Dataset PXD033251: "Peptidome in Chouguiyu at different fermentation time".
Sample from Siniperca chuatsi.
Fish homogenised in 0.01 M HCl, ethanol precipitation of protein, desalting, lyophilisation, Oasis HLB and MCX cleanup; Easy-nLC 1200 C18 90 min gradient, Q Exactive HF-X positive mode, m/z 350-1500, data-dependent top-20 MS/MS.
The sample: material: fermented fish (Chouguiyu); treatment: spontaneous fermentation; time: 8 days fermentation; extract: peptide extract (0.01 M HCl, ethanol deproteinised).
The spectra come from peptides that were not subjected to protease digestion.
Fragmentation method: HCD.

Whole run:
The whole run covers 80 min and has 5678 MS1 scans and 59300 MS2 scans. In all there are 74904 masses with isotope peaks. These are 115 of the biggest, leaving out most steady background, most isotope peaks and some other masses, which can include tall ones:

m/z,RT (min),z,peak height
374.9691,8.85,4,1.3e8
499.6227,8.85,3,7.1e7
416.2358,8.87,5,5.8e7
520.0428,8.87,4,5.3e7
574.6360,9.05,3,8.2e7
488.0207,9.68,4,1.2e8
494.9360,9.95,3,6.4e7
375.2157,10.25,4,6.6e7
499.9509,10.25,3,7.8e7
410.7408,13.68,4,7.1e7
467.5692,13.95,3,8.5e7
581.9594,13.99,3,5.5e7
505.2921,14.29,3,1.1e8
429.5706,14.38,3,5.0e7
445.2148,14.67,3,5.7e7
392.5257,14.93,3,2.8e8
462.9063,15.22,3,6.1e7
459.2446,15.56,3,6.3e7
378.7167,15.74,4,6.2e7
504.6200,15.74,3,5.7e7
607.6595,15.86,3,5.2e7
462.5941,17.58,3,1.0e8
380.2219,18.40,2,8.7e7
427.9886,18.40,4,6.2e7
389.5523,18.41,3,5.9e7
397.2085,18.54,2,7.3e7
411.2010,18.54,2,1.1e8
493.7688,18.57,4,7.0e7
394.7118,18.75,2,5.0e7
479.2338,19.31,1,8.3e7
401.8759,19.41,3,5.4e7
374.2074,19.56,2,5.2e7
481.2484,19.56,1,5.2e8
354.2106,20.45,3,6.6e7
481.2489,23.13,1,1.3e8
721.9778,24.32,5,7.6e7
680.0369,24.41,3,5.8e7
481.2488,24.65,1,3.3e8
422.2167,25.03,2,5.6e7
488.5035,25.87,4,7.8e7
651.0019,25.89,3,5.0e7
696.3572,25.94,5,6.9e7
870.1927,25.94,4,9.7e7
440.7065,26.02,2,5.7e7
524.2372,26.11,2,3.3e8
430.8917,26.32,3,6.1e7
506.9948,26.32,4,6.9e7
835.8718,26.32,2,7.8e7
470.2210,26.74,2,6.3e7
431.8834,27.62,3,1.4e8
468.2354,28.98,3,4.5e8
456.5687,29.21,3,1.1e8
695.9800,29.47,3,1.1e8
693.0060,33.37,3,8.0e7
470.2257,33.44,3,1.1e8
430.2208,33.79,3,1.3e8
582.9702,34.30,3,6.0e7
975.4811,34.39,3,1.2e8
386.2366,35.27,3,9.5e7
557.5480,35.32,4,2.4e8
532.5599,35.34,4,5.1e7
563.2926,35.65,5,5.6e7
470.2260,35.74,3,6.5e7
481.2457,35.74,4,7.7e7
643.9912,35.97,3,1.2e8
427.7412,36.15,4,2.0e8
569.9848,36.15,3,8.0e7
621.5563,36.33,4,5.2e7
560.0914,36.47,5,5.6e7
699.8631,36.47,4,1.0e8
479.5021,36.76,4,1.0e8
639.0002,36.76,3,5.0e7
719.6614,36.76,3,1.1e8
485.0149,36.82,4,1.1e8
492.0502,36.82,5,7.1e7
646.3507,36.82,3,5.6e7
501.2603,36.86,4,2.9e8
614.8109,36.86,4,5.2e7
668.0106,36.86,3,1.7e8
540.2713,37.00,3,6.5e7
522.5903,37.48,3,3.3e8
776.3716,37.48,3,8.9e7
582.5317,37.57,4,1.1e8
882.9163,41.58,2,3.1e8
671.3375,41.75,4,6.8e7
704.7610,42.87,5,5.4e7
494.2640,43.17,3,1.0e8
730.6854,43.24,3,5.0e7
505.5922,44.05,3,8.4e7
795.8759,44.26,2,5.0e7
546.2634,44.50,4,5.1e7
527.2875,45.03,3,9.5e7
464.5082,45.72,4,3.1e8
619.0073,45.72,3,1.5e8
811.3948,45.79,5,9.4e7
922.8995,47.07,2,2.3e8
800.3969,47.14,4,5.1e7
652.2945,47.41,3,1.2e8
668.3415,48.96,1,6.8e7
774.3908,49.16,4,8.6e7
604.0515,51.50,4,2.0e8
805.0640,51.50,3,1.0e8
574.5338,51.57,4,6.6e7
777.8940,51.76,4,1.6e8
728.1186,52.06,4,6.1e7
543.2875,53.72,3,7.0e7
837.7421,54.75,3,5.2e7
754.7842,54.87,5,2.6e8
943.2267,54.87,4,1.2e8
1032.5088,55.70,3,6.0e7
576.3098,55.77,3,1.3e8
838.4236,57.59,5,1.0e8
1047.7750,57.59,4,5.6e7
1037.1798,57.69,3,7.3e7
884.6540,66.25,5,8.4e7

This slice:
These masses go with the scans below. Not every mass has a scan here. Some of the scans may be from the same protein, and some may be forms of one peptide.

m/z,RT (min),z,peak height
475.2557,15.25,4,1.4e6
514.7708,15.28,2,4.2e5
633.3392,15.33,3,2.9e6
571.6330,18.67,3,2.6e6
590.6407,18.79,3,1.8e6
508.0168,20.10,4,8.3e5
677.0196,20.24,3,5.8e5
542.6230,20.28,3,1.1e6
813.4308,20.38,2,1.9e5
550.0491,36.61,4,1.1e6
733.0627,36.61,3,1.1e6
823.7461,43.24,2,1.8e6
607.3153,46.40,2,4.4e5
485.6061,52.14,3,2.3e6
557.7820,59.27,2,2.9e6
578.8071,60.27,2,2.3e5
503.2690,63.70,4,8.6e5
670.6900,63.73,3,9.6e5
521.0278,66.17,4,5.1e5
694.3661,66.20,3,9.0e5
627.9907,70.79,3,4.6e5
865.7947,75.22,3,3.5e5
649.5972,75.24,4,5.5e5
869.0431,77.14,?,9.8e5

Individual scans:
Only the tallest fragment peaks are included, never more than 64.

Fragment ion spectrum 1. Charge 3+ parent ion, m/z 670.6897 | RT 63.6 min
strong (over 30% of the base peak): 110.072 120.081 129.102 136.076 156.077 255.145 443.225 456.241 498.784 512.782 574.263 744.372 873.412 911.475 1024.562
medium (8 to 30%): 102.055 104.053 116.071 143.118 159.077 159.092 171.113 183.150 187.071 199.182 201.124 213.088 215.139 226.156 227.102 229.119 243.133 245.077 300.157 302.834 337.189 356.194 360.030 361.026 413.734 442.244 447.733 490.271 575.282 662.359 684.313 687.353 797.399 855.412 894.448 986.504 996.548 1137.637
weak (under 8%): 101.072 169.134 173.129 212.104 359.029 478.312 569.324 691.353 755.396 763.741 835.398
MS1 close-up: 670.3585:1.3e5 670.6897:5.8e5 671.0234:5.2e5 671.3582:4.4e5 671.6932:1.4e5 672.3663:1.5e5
First choice: KVIHDNFGIIEGLMSTVH 0.99
From: Glyceraldehyde-3-phosphate dehydrogenase (D7RF66, Siniperca chuatsi)
Explained peaks:
m/z 102.055: imm(E)
m/z 104.053: imm(M)
m/z 110.072: imm(H)
m/z 120.081: imm(F)
m/z 143.118: int. GI-CO
m/z 156.077: y(1)
m/z 159.077: int. EG-CO
m/z 171.113: int. GI
m/z 173.129: int. TV-CO
m/z 187.071: int. EG
m/z 201.124: int. TV
m/z 215.139: int. IE-CO
m/z 243.133: int. IE
m/z 255.145: y(2)
m/z 300.157: int. IEG
m/z 356.194: y(3)
m/z 443.225: y(4)
m/z 447.733: b(8)-NH3^2
m/z 456.241: b(8)^2
m/z 478.312: b(4)
m/z 512.782: b(9)^2
m/z 569.324: b(10)^2
m/z 574.263: y(5)
m/z 662.359: b(12)^2
m/z 687.353: y(6)
m/z 744.372: y(7)
m/z 835.398: y(15)^2
m/z 855.412: y(8)-H2O
m/z 873.412: y(8)
m/z 894.448: b(8)-NH3
m/z 911.475: b(8)
m/z 986.504: y(9)
m/z 1024.562: b(9)
m/z 1137.637: b(10)

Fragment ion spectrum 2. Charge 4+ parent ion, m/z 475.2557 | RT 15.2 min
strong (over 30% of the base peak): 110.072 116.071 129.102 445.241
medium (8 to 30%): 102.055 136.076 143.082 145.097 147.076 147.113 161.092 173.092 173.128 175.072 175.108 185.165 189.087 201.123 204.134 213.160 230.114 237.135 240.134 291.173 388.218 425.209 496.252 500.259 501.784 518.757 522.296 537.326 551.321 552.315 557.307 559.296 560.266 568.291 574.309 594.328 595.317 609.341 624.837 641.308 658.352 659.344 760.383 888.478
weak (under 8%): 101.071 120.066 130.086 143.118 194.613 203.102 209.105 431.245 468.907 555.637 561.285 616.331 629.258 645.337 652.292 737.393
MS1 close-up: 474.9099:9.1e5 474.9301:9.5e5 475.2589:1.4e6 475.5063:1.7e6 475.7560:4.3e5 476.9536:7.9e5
First choice: STVHAITATQKTVDGPSGK 0.99
From: Glyceraldehyde-3-phosphate dehydrogenase (D7RF66, Siniperca chuatsi)
Explained peaks:
m/z 101.071: imm(Q)
m/z 110.072: imm(H)
m/z 129.102: y(1)-H2O
m/z 130.086: y(1)-NH3
m/z 147.113: y(1)
m/z 161.092: a(2)
m/z 189.087: b(2)
m/z 194.613: y(4)^2
m/z 204.134: y(2)
m/z 388.218: y(4)
m/z 425.209: b(4)
m/z 445.241: y(5)
m/z 496.252: b(5)
m/z 500.259: y(10)-NH3^2
m/z 559.296: y(11)^2
m/z 560.266: y(6)
m/z 609.341: b(6)
m/z 645.337: y(13)^2
m/z 737.393: y(15)^2
m/z 760.383: y(8)
m/z 888.478: y(9)

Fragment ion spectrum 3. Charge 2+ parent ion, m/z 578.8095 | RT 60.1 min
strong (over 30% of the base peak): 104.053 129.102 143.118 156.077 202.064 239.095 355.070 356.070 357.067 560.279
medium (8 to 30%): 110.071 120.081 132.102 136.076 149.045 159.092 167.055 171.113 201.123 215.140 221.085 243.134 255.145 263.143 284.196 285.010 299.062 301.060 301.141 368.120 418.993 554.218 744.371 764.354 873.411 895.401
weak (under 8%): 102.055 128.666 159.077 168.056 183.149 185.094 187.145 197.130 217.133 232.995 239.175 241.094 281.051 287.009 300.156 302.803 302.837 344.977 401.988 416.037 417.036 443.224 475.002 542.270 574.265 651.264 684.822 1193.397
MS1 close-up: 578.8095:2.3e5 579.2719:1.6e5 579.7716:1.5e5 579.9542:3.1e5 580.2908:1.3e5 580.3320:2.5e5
Relative to scan 1, this peptide measures about 853.44 Da lighter. The peaks in common include scan 1's y(1), y(2), y(4), y(5), y(7) and y(8). Moved by the same mass: scan 1's b(9) to 171.113 (b(2) here), b(10) to 284.196 (b(3) here).
First choice: GIIEGLMSTVH 0.95
From: Glyceraldehyde-3-phosphate dehydrogenase (D7RF66, Siniperca chuatsi)
Explained peaks:
m/z 102.055: imm(E)
m/z 104.053: imm(M)
m/z 110.071: imm(H)
m/z 143.118: a(2)
m/z 156.077: y(1)
m/z 171.113: b(2)
m/z 255.145: y(2)
m/z 284.196: b(3)
m/z 443.224: y(4)
m/z 574.265: y(5)
m/z 744.371: y(7)
m/z 873.411: y(8)

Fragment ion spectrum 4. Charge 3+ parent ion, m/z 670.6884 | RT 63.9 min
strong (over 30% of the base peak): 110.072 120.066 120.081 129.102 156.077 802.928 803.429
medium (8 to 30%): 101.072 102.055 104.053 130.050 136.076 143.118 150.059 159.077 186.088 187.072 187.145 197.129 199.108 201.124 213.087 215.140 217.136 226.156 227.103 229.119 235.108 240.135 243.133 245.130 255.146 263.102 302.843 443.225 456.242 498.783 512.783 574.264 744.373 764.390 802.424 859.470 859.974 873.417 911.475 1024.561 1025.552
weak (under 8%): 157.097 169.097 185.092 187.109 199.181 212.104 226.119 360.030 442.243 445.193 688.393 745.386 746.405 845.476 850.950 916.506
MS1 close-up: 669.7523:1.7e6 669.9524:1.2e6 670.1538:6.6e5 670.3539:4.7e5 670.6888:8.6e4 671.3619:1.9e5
Same precursor as scan 1 and at about the same time. Shared peaks include scan 1's b(9), b(9)^2, y(1), y(2), y(4), y(5), y(7) and y(8).
First choice: KVIHDNFGIIEGLMSTVH 0.90
From: Glyceraldehyde-3-phosphate dehydrogenase (D7RF66, Siniperca chuatsi)
Explained peaks:
m/z 102.055: imm(E)
m/z 104.053: imm(M)
m/z 110.072: imm(H)
m/z 120.081: imm(F)
m/z 156.077: y(1)
m/z 255.146: y(2)
m/z 443.225: y(4)
m/z 456.242: b(8)^2
m/z 512.783: b(9)^2
m/z 574.264: y(5)
m/z 744.373: y(7)
m/z 873.417: y(8)
m/z 911.475: b(8)
m/z 1024.561: b(9)

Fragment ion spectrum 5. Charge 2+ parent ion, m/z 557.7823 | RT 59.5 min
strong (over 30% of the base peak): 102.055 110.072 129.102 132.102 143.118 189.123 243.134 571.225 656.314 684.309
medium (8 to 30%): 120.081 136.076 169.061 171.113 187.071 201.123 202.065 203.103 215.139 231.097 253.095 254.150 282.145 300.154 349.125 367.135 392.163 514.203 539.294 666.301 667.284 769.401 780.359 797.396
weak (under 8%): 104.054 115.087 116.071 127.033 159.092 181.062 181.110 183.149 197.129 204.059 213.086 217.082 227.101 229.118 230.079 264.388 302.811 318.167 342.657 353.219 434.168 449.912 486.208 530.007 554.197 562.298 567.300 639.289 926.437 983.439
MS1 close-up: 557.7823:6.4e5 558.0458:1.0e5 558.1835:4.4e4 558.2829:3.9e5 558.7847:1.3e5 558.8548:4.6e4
First choice: HDNFGIIEGL 0.99
From: Glyceraldehyde-3-phosphate dehydrogenase (D7RF66, Siniperca chuatsi)
Explained peaks:
m/z 102.055: imm(E)
m/z 110.072: imm(H)
m/z 120.081: imm(F)
m/z 132.102: y(1)
m/z 169.061: int. EG-H2O
m/z 171.113: y(2)-H2O
m/z 187.071: int. EG
m/z 189.123: y(2)
m/z 215.139: int. IE-CO
m/z 230.079: int. DN
m/z 243.134: int. IE
m/z 253.095: b(2)
m/z 300.154: y(3)-H2O
m/z 318.167: y(3)
m/z 342.657: b(6)^2
m/z 349.125: b(3)-H2O
m/z 367.135: b(3)
m/z 434.168: int. DNFG
m/z 486.208: a(4)
m/z 514.203: b(4)
m/z 554.197: b(5)-NH3
m/z 571.225: b(5)
m/z 656.314: a(6)
m/z 666.301: b(6)-H2O
m/z 667.284: b(6)-NH3
m/z 684.309: b(6)
m/z 769.401: a(7)
m/z 780.359: b(7)-NH3
m/z 797.396: b(7)
m/z 926.437: b(8)

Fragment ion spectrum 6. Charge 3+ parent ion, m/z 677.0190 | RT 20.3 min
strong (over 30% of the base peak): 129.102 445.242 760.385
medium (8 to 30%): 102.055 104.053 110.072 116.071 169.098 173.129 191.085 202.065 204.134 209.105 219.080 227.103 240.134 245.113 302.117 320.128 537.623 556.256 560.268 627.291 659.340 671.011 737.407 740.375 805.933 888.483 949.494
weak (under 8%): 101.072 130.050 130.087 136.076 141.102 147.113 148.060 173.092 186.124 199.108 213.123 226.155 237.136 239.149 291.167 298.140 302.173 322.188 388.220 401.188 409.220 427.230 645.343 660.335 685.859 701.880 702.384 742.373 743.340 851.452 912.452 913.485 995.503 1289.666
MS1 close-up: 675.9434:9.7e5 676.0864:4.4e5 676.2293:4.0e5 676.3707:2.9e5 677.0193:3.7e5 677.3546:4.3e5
Against scan 2, this peptide measures about 131.04 Da heavier. Shared peaks include scan 2's y(2), y(4), y(5), y(6), y(8), y(9), y(13)^2 and y(15)^2. Shifted by that mass: scan 2's b(2) to 320.128 (b(3) here), b(4) to 556.256 (b(5) here), b(5) to 627.291 (b(6) here), b(6) to 740.375 (b(7) here).
First choice: MSTVHAITATQKTVDGPSGK 0.99
From: Glyceraldehyde-3-phosphate dehydrogenase (D7RF66, Siniperca chuatsi)
Explained peaks:
m/z 101.072: imm(Q)
m/z 104.053: imm(M)
m/z 110.072: imm(H)
m/z 129.102: y(1)-H2O
m/z 130.087: y(1)-NH3
m/z 147.113: y(1)
m/z 173.092: int. TA
m/z 186.124: y(2)-H2O
m/z 191.085: a(2)
m/z 204.134: y(2)
m/z 209.105: int. HA
m/z 219.080: b(2)
m/z 237.136: int. VH
m/z 291.167: y(3)
m/z 302.117: b(3)-H2O
m/z 320.128: b(3)
m/z 322.188: int. HAI
m/z 388.220: y(4)
m/z 401.188: b(4)-H2O
m/z 409.220: int. TVHA
m/z 427.230: y(5)-H2O
m/z 445.242: y(5)
m/z 556.256: b(5)
m/z 560.268: y(6)
m/z 627.291: b(6)
m/z 645.343: y(13)^2
m/z 659.340: y(7)
m/z 671.011: p-H2O^3
m/z 685.859: b(13)^2
m/z 701.880: y(14)^2
m/z 702.384: y(14)^2 M+1
m/z 737.407: y(15)^2
m/z 740.375: b(7)
m/z 742.373: y(8)-H2O
m/z 760.385: y(8)
m/z 805.933: y(16)^2
m/z 888.483: y(9)
m/z 912.452: b(9)
m/z 949.494: y(19)^2
m/z 995.503: b(10)-H2O
m/z 1289.666: y(13)

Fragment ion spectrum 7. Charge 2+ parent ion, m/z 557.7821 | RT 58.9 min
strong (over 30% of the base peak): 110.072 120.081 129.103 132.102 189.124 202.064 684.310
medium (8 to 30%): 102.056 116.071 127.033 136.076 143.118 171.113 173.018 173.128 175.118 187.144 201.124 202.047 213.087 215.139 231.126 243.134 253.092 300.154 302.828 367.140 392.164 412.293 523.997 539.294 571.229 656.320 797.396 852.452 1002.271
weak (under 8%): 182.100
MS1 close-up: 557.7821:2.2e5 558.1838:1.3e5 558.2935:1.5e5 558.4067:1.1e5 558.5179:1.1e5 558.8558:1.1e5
Same precursor as scan 5. The peaks in common include that scan's b(2), b(3), b(5), b(6), b(7), y(1) and y(2).
First choice: HDNFGIIEGL 0.99
From: Glyceraldehyde-3-phosphate dehydrogenase (D7RF66, Siniperca chuatsi)
Explained peaks:
m/z 102.056: imm(E)
m/z 110.072: imm(H)
m/z 120.081: imm(F)
m/z 132.102: y(1)
m/z 171.113: y(2)-H2O
m/z 189.124: y(2)
m/z 253.092: b(2)
m/z 300.154: y(3)-H2O
m/z 367.140: b(3)
m/z 571.229: b(5)
m/z 656.320: a(6)
m/z 684.310: b(6)
m/z 797.396: b(7)

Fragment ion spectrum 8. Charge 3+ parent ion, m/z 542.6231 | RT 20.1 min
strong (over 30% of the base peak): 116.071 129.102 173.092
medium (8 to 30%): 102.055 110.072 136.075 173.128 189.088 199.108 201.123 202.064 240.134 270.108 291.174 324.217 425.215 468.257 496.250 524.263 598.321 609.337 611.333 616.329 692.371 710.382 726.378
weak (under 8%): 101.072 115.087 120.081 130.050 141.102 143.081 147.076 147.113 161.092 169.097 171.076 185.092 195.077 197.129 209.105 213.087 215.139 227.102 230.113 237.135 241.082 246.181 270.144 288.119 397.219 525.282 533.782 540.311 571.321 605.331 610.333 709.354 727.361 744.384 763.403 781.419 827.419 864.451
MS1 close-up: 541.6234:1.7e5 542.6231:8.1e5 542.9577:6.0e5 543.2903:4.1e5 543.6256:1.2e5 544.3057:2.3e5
Against scan 2, the neutral mass is about 272.15 Da lighter. The peaks in common include scan 2's b(2), b(4), b(5) and b(6). Moved by the same mass: that scan's y(4) to 116.071 (y(1) here), y(5) to 173.092 (y(2) here), y(6) to 288.119 (y(3) here), y(9) to 616.329 (y(6) here).
First choice: STVHAITATQKTVDGP 0.99
From: Glyceraldehyde-3-phosphate dehydrogenase (D7RF66, Siniperca chuatsi)
Explained peaks:
m/z 101.072: imm(Q)
m/z 110.072: imm(H)
m/z 116.071: y(1)
m/z 161.092: a(2)
m/z 171.076: b(2)-H2O
m/z 173.092: y(2)
m/z 173.128: int. TV-CO
m/z 189.088: b(2)
m/z 197.129: int. IT-H2O
m/z 201.123: int. TV
m/z 209.105: int. HA
m/z 215.139: int. IT
m/z 230.113: int. TQ
m/z 237.135: int. VH
m/z 270.108: y(3)-H2O
m/z 270.144: b(3)-H2O
m/z 288.119: y(3)
m/z 397.219: a(4)
m/z 425.215: b(4)
m/z 468.257: a(5)
m/z 496.250: b(5)
m/z 598.321: y(6)-H2O
m/z 609.337: b(6)
m/z 611.333: b(12)-H2O^2
m/z 616.329: y(6)
m/z 692.371: b(7)-H2O
m/z 710.382: b(7)
m/z 726.378: y(7)-H2O
m/z 727.361: y(7)-NH3
m/z 744.384: y(7)
m/z 763.403: b(8)-H2O
m/z 781.419: b(8)
m/z 827.419: y(8)-H2O
m/z 864.451: b(9)-H2O

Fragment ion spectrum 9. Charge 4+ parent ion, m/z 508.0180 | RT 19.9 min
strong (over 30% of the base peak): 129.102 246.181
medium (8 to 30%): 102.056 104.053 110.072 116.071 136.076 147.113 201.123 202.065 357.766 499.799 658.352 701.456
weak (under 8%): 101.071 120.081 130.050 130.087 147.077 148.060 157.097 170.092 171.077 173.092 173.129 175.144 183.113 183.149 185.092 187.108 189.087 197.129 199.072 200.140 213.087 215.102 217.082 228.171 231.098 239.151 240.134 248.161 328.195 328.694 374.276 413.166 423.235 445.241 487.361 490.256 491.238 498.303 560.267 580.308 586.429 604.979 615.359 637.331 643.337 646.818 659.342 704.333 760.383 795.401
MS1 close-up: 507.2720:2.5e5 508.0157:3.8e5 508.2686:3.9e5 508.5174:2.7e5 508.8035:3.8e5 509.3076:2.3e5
Same neutral mass as scan 6, at another charge and at about the same time. Recurring here: that scan's y(1), y(5), y(6), y(7) and y(8).
First choice: MSTVHAITATQKTVDGPSGK 0.90
From: Glyceraldehyde-3-phosphate dehydrogenase (D7RF66, Siniperca chuatsi)
Explained peaks:
m/z 101.071: imm(Q)
m/z 104.053: imm(M)
m/z 110.072: imm(H)
m/z 129.102: y(1)-H2O
m/z 130.087: y(1)-NH3
m/z 147.113: y(1)
m/z 187.108: y(2)-NH3
m/z 445.241: y(5)
m/z 560.267: y(6)
m/z 659.342: y(7)
m/z 760.383: y(8)

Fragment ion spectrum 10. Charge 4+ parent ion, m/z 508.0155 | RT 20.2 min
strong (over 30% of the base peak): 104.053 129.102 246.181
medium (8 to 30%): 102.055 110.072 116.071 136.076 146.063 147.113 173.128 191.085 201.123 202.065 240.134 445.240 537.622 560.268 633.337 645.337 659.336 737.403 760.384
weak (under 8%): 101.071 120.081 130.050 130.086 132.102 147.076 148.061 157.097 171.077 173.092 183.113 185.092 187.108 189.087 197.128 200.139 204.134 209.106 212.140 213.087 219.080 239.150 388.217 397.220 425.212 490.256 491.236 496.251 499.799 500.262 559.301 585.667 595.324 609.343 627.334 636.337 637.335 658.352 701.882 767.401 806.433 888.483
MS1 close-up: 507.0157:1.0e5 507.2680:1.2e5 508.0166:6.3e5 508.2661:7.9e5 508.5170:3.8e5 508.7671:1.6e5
The same neutral mass as scan 6, in a different charge state and at about the same time. The peaks in common include scan 6's y(5), y(6), y(7), y(8), y(9), y(13)^2, y(14)^2 and y(15)^2.
First choice: MSTVHAITATQKTVDGPSGK 0.99
From: Glyceraldehyde-3-phosphate dehydrogenase (D7RF66, Siniperca chuatsi)
Explained peaks:
m/z 101.071: imm(Q)
m/z 104.053: imm(M)
m/z 110.072: imm(H)
m/z 129.102: y(1)-H2O
m/z 130.086: y(1)-NH3
m/z 147.113: y(1)
m/z 187.108: y(2)-NH3
m/z 191.085: a(2)
m/z 204.134: y(2)
m/z 219.080: b(2)
m/z 388.217: y(4)
m/z 425.212: int. STVH
m/z 445.240: y(5)
m/z 500.262: y(10)-NH3^2
m/z 537.622: y(16)^3
m/z 559.301: y(11)^2
m/z 560.268: y(6)
m/z 633.337: y(19)^3
m/z 636.337: y(13)-H2O^2
m/z 645.337: y(13)^2
m/z 659.336: y(7)
m/z 701.882: y(14)^2
m/z 737.403: y(15)^2
m/z 760.384: y(8)
m/z 888.483: y(9)

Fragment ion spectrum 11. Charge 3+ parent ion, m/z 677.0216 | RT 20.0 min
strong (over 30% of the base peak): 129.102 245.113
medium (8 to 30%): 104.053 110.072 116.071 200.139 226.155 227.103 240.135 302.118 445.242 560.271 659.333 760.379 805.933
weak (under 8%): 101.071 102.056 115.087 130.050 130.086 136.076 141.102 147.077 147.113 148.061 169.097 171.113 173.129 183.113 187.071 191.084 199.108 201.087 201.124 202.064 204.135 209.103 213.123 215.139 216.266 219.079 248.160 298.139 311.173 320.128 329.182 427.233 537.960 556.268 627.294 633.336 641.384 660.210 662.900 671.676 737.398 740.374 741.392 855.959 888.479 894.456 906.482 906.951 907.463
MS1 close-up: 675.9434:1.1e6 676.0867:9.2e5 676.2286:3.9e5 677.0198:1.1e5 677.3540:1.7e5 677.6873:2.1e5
Same neutral mass as scan 9, at another charge and at about the same time. The peaks in common include scan 9's y(1), y(5), y(6), y(7) and y(8).
First choice: MSTVHAITATQKTVDGPSGK 0.99
From: Glyceraldehyde-3-phosphate dehydrogenase (D7RF66, Siniperca chuatsi)
Explained peaks:
m/z 101.071: imm(Q)
m/z 104.053: imm(M)
m/z 110.072: imm(H)
m/z 129.102: y(1)-H2O
m/z 130.086: y(1)-NH3
m/z 147.113: y(1)
m/z 191.084: a(2)
m/z 204.135: y(2)
m/z 219.079: b(2)
m/z 302.118: b(3)-H2O
m/z 320.128: b(3)
m/z 427.233: y(5)-H2O
m/z 445.242: y(5)
m/z 560.271: y(6)
m/z 627.294: b(6)
m/z 633.336: y(19)^3
m/z 659.333: y(7)
m/z 737.398: y(15)^2
m/z 740.374: b(7)
m/z 760.379: y(8)
m/z 805.933: y(16)^2
m/z 888.479: y(9)
m/z 894.456: b(9)-H2O

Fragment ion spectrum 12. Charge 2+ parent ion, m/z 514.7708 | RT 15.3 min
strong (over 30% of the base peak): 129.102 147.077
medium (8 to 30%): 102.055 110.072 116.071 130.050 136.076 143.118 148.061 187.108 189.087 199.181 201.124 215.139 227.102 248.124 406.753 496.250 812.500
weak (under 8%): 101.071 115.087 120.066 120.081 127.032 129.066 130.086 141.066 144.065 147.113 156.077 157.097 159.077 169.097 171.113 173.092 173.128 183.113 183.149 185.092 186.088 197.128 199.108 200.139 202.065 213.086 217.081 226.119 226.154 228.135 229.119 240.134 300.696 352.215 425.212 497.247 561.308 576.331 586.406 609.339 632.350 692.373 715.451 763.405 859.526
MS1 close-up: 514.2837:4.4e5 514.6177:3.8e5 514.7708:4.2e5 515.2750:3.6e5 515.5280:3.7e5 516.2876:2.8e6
Relative to scan 8, the neutral mass is about 597.32 Da lighter. Shared peaks include that scan's b(2), b(4), b(5) and b(6).
First choice: STVHAITATQ 0.90
From: Glyceraldehyde-3-phosphate dehydrogenase (D7RF66, Siniperca chuatsi)
Explained peaks:
m/z 101.071: imm(Q)
m/z 110.072: imm(H)
m/z 129.066: y(1)-H2O
m/z 130.050: y(1)-NH3
m/z 147.077: y(1)
m/z 189.087: b(2)
m/z 248.124: y(2)
m/z 425.212: b(4)
m/z 496.250: b(5)
m/z 609.339: b(6)
m/z 692.373: b(7)-H2O
m/z 763.405: b(8)-H2O

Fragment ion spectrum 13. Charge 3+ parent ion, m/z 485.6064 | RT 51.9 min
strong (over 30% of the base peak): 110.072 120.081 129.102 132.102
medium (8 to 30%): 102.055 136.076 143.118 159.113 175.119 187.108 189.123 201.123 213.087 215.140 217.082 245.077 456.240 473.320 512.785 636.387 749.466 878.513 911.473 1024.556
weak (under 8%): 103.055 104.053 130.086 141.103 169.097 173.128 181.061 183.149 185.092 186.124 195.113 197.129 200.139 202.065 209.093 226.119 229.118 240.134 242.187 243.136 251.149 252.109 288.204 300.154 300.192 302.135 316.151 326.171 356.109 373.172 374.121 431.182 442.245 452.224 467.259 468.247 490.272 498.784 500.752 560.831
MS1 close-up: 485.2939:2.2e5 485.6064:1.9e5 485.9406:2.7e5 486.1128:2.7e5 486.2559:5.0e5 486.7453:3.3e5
Against scan 5, the neutral mass is about 340.25 Da heavier. Recurring here: that scan's y(1) and y(2). Moved by the same mass, divided by the ion's charge: scan 5's b(5) to 911.473 (b(8) here), b(6) to 1024.556 (b(9) here), b(6)^2 to 512.785 (b(9)^2 here).
First choice: KVIHDNFGIIEGL 0.90
From: Glyceraldehyde-3-phosphate dehydrogenase (D7RF66, Siniperca chuatsi)
Explained peaks:
m/z 102.055: imm(E)
m/z 110.072: imm(H)
m/z 120.081: imm(F)
m/z 132.102: y(1)
m/z 189.123: y(2)
m/z 300.154: y(3)-H2O
m/z 456.240: b(8)^2
m/z 512.785: b(9)^2
m/z 911.473: b(8)
m/z 1024.556: b(9)

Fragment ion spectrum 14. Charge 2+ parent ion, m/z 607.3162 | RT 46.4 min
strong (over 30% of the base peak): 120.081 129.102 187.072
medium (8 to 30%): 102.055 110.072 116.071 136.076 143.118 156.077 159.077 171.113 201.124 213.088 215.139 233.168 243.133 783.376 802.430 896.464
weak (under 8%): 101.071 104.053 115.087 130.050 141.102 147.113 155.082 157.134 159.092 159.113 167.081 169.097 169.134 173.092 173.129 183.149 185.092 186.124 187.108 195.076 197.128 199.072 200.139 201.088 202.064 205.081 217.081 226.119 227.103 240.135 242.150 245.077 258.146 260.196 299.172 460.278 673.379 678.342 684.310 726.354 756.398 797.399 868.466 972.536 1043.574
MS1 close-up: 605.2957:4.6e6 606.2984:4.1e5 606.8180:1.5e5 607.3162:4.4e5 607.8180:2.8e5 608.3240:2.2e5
First choice: VIHDNFGIIEG 0.80
From: Glyceraldehyde-3-phosphate dehydrogenase (D7RF66, Siniperca chuatsi), if the peptide is right
Explained peaks:
m/z 102.055: imm(E)
m/z 110.072: imm(H)
m/z 120.081: imm(F)
m/z 187.072: y(2)-H2O
m/z 205.081: y(2)
m/z 726.354: b(6)
m/z 783.376: b(7)
m/z 868.466: a(8)
m/z 896.464: b(8)

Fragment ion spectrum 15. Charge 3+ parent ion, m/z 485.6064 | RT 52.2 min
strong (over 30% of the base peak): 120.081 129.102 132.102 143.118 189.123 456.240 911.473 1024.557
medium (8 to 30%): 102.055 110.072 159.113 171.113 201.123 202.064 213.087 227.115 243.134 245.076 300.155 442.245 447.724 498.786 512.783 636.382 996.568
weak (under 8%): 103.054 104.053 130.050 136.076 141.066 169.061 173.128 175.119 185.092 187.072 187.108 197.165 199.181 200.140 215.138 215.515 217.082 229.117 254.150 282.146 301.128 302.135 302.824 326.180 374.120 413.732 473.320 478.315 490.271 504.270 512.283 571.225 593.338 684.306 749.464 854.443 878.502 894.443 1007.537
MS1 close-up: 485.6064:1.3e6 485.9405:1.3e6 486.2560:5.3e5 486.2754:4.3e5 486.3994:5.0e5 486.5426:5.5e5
Same precursor as scan 13 and at about the same time. Recurring here: that scan's b(8), b(8)^2, b(9), b(9)^2, y(1) and y(2).
First choice: KVIHDNFGIIEGL 0.99
From: Glyceraldehyde-3-phosphate dehydrogenase (D7RF66, Siniperca chuatsi)
Explained peaks:
m/z 102.055: imm(E)
m/z 110.072: imm(H)
m/z 120.081: imm(F)
m/z 132.102: y(1)
m/z 169.061: int. EG-H2O
m/z 171.113: y(2)-H2O
m/z 187.072: int. EG
m/z 189.123: y(2)
m/z 215.138: int. IE-CO
m/z 243.134: int. IE
m/z 300.155: y(3)-H2O
m/z 447.724: b(8)-NH3^2
m/z 456.240: b(8)^2
m/z 478.315: b(4)
m/z 504.270: b(9)-NH3^2
m/z 512.783: b(9)^2
m/z 593.338: b(5)
m/z 894.443: b(8)-NH3
m/z 911.473: b(8)
m/z 996.568: a(9)
m/z 1007.537: b(9)-NH3
m/z 1024.557: b(9)

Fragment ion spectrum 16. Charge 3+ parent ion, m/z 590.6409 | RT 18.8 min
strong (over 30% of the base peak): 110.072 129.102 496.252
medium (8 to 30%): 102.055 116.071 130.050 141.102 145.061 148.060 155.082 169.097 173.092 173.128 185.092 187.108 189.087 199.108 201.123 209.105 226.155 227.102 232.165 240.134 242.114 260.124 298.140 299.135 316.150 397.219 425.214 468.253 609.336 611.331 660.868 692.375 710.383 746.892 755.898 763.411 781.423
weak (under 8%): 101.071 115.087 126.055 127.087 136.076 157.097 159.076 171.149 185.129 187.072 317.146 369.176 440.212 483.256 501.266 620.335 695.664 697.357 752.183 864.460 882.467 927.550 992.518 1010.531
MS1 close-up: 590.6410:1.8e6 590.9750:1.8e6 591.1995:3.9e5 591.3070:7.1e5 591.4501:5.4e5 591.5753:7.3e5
Compared with scan 2, this peptide measures about 128.09 Da lighter. Recurring here: that scan's b(2), b(4), b(5) and b(6). Shifted by that mass: that scan's y(4) to 260.124 (y(3) here), y(5) to 317.146 (y(4) here).
First choice: STVHAITATQKTVDGPSG 0.99
From: Glyceraldehyde-3-phosphate dehydrogenase (D7RF66, Siniperca chuatsi)
Explained peaks:
m/z 101.071: imm(Q)
m/z 110.072: imm(H)
m/z 145.061: y(2)-H2O
m/z 189.087: b(2)
m/z 242.114: y(3)-H2O
m/z 260.124: y(3)
m/z 298.140: int. TVD-H2O
m/z 299.135: y(4)-H2O
m/z 316.150: int. TVD
m/z 317.146: y(4)
m/z 369.176: int. VDGP
m/z 397.219: a(4)
m/z 425.214: b(4)
m/z 468.253: a(5)
m/z 496.252: b(5)
m/z 609.336: b(6)
m/z 611.331: b(12)-H2O^2
m/z 620.335: b(12)^2
m/z 660.868: b(13)-H2O^2
m/z 692.375: b(7)-H2O
m/z 710.383: b(7)
m/z 746.892: b(15)-H2O^2
m/z 755.898: b(15)^2
m/z 763.411: b(8)-H2O
m/z 781.423: b(8)
m/z 864.460: b(9)-H2O
m/z 882.467: b(9)
m/z 992.518: b(10)-H2O
m/z 1010.531: b(10)

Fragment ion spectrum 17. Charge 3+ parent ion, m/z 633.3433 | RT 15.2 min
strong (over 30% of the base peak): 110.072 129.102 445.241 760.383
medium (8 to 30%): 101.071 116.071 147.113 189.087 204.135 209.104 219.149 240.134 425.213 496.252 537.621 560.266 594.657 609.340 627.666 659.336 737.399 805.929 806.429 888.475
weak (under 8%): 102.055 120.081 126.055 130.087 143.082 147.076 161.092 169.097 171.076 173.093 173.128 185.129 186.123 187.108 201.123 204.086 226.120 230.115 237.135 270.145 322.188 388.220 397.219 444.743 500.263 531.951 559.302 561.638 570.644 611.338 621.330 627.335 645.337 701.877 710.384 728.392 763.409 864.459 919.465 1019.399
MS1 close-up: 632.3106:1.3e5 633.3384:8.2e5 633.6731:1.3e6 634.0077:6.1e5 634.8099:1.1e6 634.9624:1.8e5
Same neutral mass as scan 2, at another charge and at about the same time. Recurring here: that scan's y(4), y(5), y(6), y(8), y(9), y(11)^2, y(13)^2 and y(15)^2.
First choice: STVHAITATQKTVDGPSGK 0.90
From: Glyceraldehyde-3-phosphate dehydrogenase (D7RF66, Siniperca chuatsi)
Explained peaks:
m/z 101.071: imm(Q)
m/z 110.072: imm(H)
m/z 129.102: y(1)-H2O
m/z 130.087: y(1)-NH3
m/z 147.113: y(1)
m/z 161.092: a(2)
m/z 171.076: b(2)-H2O
m/z 173.093: int. TA
m/z 173.128: int. TV-CO
m/z 185.129: int. AI
m/z 186.123: y(2)-H2O
m/z 187.108: y(2)-NH3
m/z 189.087: b(2)
m/z 201.123: int. TV
m/z 204.135: y(2)
m/z 209.104: int. HA
m/z 230.115: int. TQ
m/z 237.135: int. VH
m/z 270.145: b(3)-H2O
m/z 322.188: int. HAI
m/z 388.220: y(4)
m/z 397.219: a(4)
m/z 425.213: b(4)
m/z 444.743: y(9)^2
m/z 445.241: y(5)
m/z 496.252: b(5)
m/z 500.263: y(10)-NH3^2
m/z 537.621: y(16)^3
m/z 559.302: y(11)^2
m/z 560.266: y(6)
m/z 570.644: y(17)^3
m/z 609.340: b(6)
m/z 611.338: b(12)-H2O^2
m/z 627.335: p-H2O^3
m/z 627.666: p-NH3^3
m/z 645.337: y(13)^2
m/z 659.336: y(7)
m/z 701.877: y(14)^2
m/z 710.384: b(7)
m/z 728.392: y(15)-H2O^2
m/z 737.399: y(15)^2
m/z 760.383: y(8)
m/z 763.409: b(8)-H2O
m/z 805.929: y(16)^2
m/z 806.429: y(16)^2 M+1
m/z 864.459: b(9)-H2O
m/z 888.475: y(9)

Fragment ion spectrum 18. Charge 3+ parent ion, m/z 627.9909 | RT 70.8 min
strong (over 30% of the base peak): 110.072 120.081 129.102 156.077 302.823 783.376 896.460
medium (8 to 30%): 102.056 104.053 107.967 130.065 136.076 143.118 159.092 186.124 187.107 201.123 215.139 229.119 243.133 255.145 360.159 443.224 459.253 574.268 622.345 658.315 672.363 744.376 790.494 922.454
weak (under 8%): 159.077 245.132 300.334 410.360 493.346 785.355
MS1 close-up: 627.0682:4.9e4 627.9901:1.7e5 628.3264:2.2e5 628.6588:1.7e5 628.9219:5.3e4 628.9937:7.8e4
Compared with scan 4, this peptide measures about 128.09 Da lighter. Shared peaks include that scan's y(1), y(2), y(4), y(5) and y(7). Moved by the same mass: scan 4's b(8) to 783.376 (b(7) here), b(9) to 896.460 (b(8) here).
First choice: VIHDNFGIIEGLMSTVH 0.90
From: Glyceraldehyde-3-phosphate dehydrogenase (D7RF66, Siniperca chuatsi)
Explained peaks:
m/z 102.056: imm(E)
m/z 104.053: imm(M)
m/z 110.072: imm(H)
m/z 120.081: imm(F)
m/z 156.077: y(1)
m/z 201.123: int. TV
m/z 215.139: int. IE-CO
m/z 243.133: int. IE
m/z 245.132: int. LM
m/z 255.145: y(2)
m/z 443.224: y(4)
m/z 574.268: y(5)
m/z 744.376: y(7)
m/z 783.376: b(7)
m/z 896.460: b(8)

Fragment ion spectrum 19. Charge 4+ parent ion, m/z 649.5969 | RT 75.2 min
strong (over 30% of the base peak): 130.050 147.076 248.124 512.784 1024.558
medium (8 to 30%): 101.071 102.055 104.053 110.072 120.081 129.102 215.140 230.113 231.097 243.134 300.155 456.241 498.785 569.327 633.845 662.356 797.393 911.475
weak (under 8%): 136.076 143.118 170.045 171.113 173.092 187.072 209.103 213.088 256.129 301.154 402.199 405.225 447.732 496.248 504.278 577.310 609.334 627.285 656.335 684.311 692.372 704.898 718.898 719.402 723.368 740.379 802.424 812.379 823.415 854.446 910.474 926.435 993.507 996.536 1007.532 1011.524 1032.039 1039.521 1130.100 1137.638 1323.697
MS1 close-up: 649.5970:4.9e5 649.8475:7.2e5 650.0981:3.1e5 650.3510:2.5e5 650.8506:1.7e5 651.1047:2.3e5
Relative to scan 1, the neutral mass is about 585.31 Da heavier. Recurring here: scan 1's b(8), b(8)^2, b(9), b(9)^2, b(10), b(10)^2 and b(12)^2.
First choice: KVIHDNFGIIEGLMSTVHAITATQ 0.90
From: Glyceraldehyde-3-phosphate dehydrogenase (D7RF66, Siniperca chuatsi)
Explained peaks:
m/z 101.071: imm(Q)
m/z 102.055: imm(E)
m/z 104.053: imm(M)
m/z 110.072: imm(H)
m/z 120.081: imm(F)
m/z 130.050: y(1)-NH3
m/z 143.118: int. GI-CO
m/z 147.076: y(1)
m/z 171.113: int. GI
m/z 173.092: int. TA
m/z 187.072: int. EG
m/z 209.103: int. HA
m/z 215.140: int. IT
m/z 230.113: y(2)-H2O
m/z 231.097: y(2)-NH3
m/z 243.134: int. IE
m/z 248.124: y(2)
m/z 300.155: int. IEG
m/z 301.154: y(3)-H2O
m/z 402.199: y(4)-H2O
m/z 447.732: b(8)-NH3^2
m/z 456.241: b(8)^2
m/z 512.784: b(9)^2
m/z 569.327: b(10)^2
m/z 633.845: b(11)^2
m/z 656.335: y(13)-H2O^2
m/z 662.356: b(12)^2
m/z 718.898: b(13)^2
m/z 719.402: b(13)^2 M+1
m/z 854.446: b(7)
m/z 911.475: b(8)
m/z 993.507: y(19)-NH3^2
m/z 1007.532: b(9)-NH3
m/z 1024.558: b(9)
m/z 1032.039: b(19)^2
m/z 1130.100: b(21)-H2O^2
m/z 1137.638: b(10)
m/z 1323.697: b(12)

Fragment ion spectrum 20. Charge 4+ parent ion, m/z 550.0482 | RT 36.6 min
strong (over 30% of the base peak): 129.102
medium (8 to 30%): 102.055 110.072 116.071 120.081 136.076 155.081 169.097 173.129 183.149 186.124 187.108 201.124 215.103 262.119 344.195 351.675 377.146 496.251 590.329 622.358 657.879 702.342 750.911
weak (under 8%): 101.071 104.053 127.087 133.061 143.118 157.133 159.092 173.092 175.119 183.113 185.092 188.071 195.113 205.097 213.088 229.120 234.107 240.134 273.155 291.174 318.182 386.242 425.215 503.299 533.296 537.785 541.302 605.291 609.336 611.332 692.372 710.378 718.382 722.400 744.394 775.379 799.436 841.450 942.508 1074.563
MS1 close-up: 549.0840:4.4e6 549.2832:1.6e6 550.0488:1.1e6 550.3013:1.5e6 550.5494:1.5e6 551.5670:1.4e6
Against scan 17, the neutral mass is about 299.16 Da heavier. Recurring here: scan 17's b(4), b(5), b(6) and b(7). Moved by the same mass: scan 17's y(2) to 503.299 (y(4) here).
First choice: STVHAITATQKTVDGPSGKLW 0.99
From: Glyceraldehyde-3-phosphate dehydrogenase (D7RF66, Siniperca chuatsi)
Explained peaks:
m/z 101.071: imm(Q)
m/z 110.072: imm(H)
m/z 159.092: imm(W)
m/z 205.097: y(1)
m/z 318.182: y(2)
m/z 344.195: y(6)^2
m/z 425.215: b(4)
m/z 496.251: b(5)
m/z 503.299: y(4)
m/z 590.329: y(5)
m/z 609.336: b(6)
m/z 611.332: b(12)-H2O^2
m/z 692.372: b(7)-H2O
m/z 710.378: b(7)
m/z 718.382: b(14)-H2O^2

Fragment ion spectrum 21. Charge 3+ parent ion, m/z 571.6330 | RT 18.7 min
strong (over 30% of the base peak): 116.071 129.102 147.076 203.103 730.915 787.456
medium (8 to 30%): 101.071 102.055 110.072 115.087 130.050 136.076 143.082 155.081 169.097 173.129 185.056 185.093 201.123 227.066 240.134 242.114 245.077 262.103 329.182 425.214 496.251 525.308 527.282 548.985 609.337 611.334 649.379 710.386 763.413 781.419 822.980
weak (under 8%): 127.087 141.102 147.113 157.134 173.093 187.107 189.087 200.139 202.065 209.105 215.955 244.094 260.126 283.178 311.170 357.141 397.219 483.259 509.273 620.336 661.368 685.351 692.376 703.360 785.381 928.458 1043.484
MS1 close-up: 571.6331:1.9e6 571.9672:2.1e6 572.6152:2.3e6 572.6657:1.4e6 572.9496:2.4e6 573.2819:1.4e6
Relative to scan 16, the neutral mass is about 57.02 Da lighter. The peaks in common include that scan's b(2), b(4), b(5), b(6), b(7), b(8) and b(12)^2. Moved by the same mass: that scan's y(3) to 203.103 (y(2) here), y(4) to 260.126 (y(3) here).
First choice: STVHAITATQKTVDGPS 0.99
From: Glyceraldehyde-3-phosphate dehydrogenase (D7RF66, Siniperca chuatsi)
Explained peaks:
m/z 101.071: imm(Q)
m/z 110.072: imm(H)
m/z 185.093: y(2)-H2O
m/z 189.087: b(2)
m/z 203.103: y(2)
m/z 242.114: y(3)-H2O
m/z 260.126: y(3)
m/z 357.141: y(4)-H2O
m/z 397.219: a(4)
m/z 425.214: b(4)
m/z 496.251: b(5)
m/z 609.337: b(6)
m/z 611.334: b(12)-H2O^2
m/z 620.336: b(12)^2
m/z 661.368: b(13)-NH3^2
m/z 685.351: y(7)-H2O
m/z 692.376: b(7)-H2O
m/z 703.360: y(7)
m/z 710.386: b(7)
m/z 763.413: b(8)-H2O
m/z 781.419: b(8)

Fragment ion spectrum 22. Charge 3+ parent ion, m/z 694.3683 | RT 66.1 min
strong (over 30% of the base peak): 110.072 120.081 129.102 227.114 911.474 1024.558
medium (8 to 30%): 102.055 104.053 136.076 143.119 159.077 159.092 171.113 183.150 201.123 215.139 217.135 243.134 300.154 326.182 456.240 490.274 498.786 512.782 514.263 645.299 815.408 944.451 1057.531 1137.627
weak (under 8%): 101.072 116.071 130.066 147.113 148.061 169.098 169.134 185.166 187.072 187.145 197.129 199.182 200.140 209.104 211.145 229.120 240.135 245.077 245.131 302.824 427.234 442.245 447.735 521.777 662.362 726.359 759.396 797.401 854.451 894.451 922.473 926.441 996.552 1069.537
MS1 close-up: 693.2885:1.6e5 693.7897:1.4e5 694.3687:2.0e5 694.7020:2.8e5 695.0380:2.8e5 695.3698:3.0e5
Relative to scan 1, the neutral mass is about 71.04 Da heavier. The peaks in common include scan 1's b(8), b(8)^2, b(9), b(9)^2 and b(12)^2. Shifted by that mass: scan 1's y(1) to 227.114 (y(2) here), y(2) to 326.182 (y(3) here), y(3) to 427.234 (y(4) here), y(4) to 514.263 (y(5) here), y(5) to 645.299 (y(6) here).
First choice: KVIHDNFGIIEGLMSTVHA 0.99
From: Glyceraldehyde-3-phosphate dehydrogenase (D7RF66, Siniperca chuatsi)
Explained peaks:
m/z 102.055: imm(E)
m/z 104.053: imm(M)
m/z 110.072: imm(H)
m/z 120.081: imm(F)
m/z 143.119: int. GI-CO
m/z 159.077: int. EG-CO
m/z 171.113: int. GI
m/z 187.072: int. EG
m/z 201.123: int. TV
m/z 209.104: y(2)-H2O
m/z 211.145: b(2)-NH3
m/z 215.139: int. IE-CO
m/z 217.135: int. LM-CO
m/z 227.114: y(2)
m/z 243.134: int. IE
m/z 245.131: int. LM
m/z 300.154: int. IEG
m/z 326.182: y(3)
m/z 427.234: y(4)
m/z 456.240: b(8)^2
m/z 512.782: b(9)^2
m/z 514.263: y(5)
m/z 645.299: y(6)
m/z 662.362: b(12)^2
m/z 797.401: y(8)-H2O
m/z 815.408: y(8)
m/z 854.451: b(7)
m/z 894.451: b(8)-NH3
m/z 911.474: b(8)
m/z 926.441: y(9)-H2O
m/z 944.451: y(9)
m/z 1024.558: b(9)
m/z 1057.531: y(10)

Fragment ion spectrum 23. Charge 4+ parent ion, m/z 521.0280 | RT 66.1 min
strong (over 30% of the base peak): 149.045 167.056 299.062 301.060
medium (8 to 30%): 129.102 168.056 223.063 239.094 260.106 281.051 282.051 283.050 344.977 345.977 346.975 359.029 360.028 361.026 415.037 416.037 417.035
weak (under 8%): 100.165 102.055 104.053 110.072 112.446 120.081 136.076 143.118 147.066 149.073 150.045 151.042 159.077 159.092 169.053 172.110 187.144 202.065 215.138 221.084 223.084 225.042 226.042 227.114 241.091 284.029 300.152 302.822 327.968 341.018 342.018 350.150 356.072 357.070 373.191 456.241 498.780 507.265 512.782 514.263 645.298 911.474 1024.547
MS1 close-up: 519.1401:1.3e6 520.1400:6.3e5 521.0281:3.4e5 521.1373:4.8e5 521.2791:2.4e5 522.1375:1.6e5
Same neutral mass as scan 22, in a different charge state and at about the same time. The peaks in common include that scan's b(8), b(8)^2, b(9)^2, y(2), y(5) and y(6).
First choice: KVIHDNFGIIEGLMSTVHA 0.90
From: Glyceraldehyde-3-phosphate dehydrogenase (D7RF66, Siniperca chuatsi)
Explained peaks:
m/z 102.055: imm(E)
m/z 104.053: imm(M)
m/z 110.072: imm(H)
m/z 120.081: imm(F)
m/z 227.114: y(2)
m/z 456.241: b(8)^2
m/z 512.782: b(9)^2
m/z 514.263: y(5)
m/z 645.298: y(6)
m/z 911.474: b(8)

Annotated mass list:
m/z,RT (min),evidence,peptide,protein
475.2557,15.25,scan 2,STVHAITATQKTVDGPSGK,Glyceraldehyde-3-phosphate dehydrogenase (D7RF66)
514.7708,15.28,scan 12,STVHAITATQ,Glyceraldehyde-3-phosphate dehydrogenase (D7RF66)
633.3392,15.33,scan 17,STVHAITATQKTVDGPSGK,Glyceraldehyde-3-phosphate dehydrogenase (D7RF66)
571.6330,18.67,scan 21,STVHAITATQKTVDGPS,Glyceraldehyde-3-phosphate dehydrogenase (D7RF66)
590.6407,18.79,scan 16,STVHAITATQKTVDGPSG,Glyceraldehyde-3-phosphate dehydrogenase (D7RF66)
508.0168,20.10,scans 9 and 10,MSTVHAITATQKTVDGPSGK,Glyceraldehyde-3-phosphate dehydrogenase (D7RF66)
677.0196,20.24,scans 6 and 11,MSTVHAITATQKTVDGPSGK,Glyceraldehyde-3-phosphate dehydrogenase (D7RF66)
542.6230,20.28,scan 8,STVHAITATQKTVDGP,Glyceraldehyde-3-phosphate dehydrogenase (D7RF66)
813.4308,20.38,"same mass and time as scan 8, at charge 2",STVHAITATQKTVDGP,Glyceraldehyde-3-phosphate dehydrogenase (D7RF66)
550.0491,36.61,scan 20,STVHAITATQKTVDGPSGKLW,Glyceraldehyde-3-phosphate dehydrogenase (D7RF66)
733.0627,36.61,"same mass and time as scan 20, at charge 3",STVHAITATQKTVDGPSGKLW,Glyceraldehyde-3-phosphate dehydrogenase (D7RF66)
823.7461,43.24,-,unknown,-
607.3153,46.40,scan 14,VIHDNFGIIEG (uncertain),"Glyceraldehyde-3-phosphate dehydrogenase (D7RF66), if the peptide is right"
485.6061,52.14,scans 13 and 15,KVIHDNFGIIEGL,Glyceraldehyde-3-phosphate dehydrogenase (D7RF66)
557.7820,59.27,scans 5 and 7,HDNFGIIEGL,Glyceraldehyde-3-phosphate dehydrogenase (D7RF66)
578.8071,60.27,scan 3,GIIEGLMSTVH,Glyceraldehyde-3-phosphate dehydrogenase (D7RF66)
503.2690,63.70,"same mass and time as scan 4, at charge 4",KVIHDNFGIIEGLMSTVH,Glyceraldehyde-3-phosphate dehydrogenase (D7RF66)
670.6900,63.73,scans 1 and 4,KVIHDNFGIIEGLMSTVH,Glyceraldehyde-3-phosphate dehydrogenase (D7RF66)
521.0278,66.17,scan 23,KVIHDNFGIIEGLMSTVHA,Glyceraldehyde-3-phosphate dehydrogenase (D7RF66)
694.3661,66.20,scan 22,KVIHDNFGIIEGLMSTVHA,Glyceraldehyde-3-phosphate dehydrogenase (D7RF66)
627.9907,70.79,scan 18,VIHDNFGIIEGLMSTVH,Glyceraldehyde-3-phosphate dehydrogenase (D7RF66)
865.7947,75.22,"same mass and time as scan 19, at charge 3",KVIHDNFGIIEGLMSTVHAITATQ,Glyceraldehyde-3-phosphate dehydrogenase (D7RF66)
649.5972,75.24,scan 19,KVIHDNFGIIEGLMSTVHAITATQ,Glyceraldehyde-3-phosphate dehydrogenase (D7RF66)
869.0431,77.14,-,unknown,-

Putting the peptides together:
- Scans 1, 2, 3, 4, 5, 6, 7, 8, 9, 10, 11, 12, 13, 15, 16, 17, 18, 19, 20, 21, 22 and 23: 14 peptides of Glyceraldehyde-3-phosphate dehydrogenase (D7RF66, Siniperca chuatsi). These scans cover residues 160-194 of its 333 residues. Scan 14 may belong here too.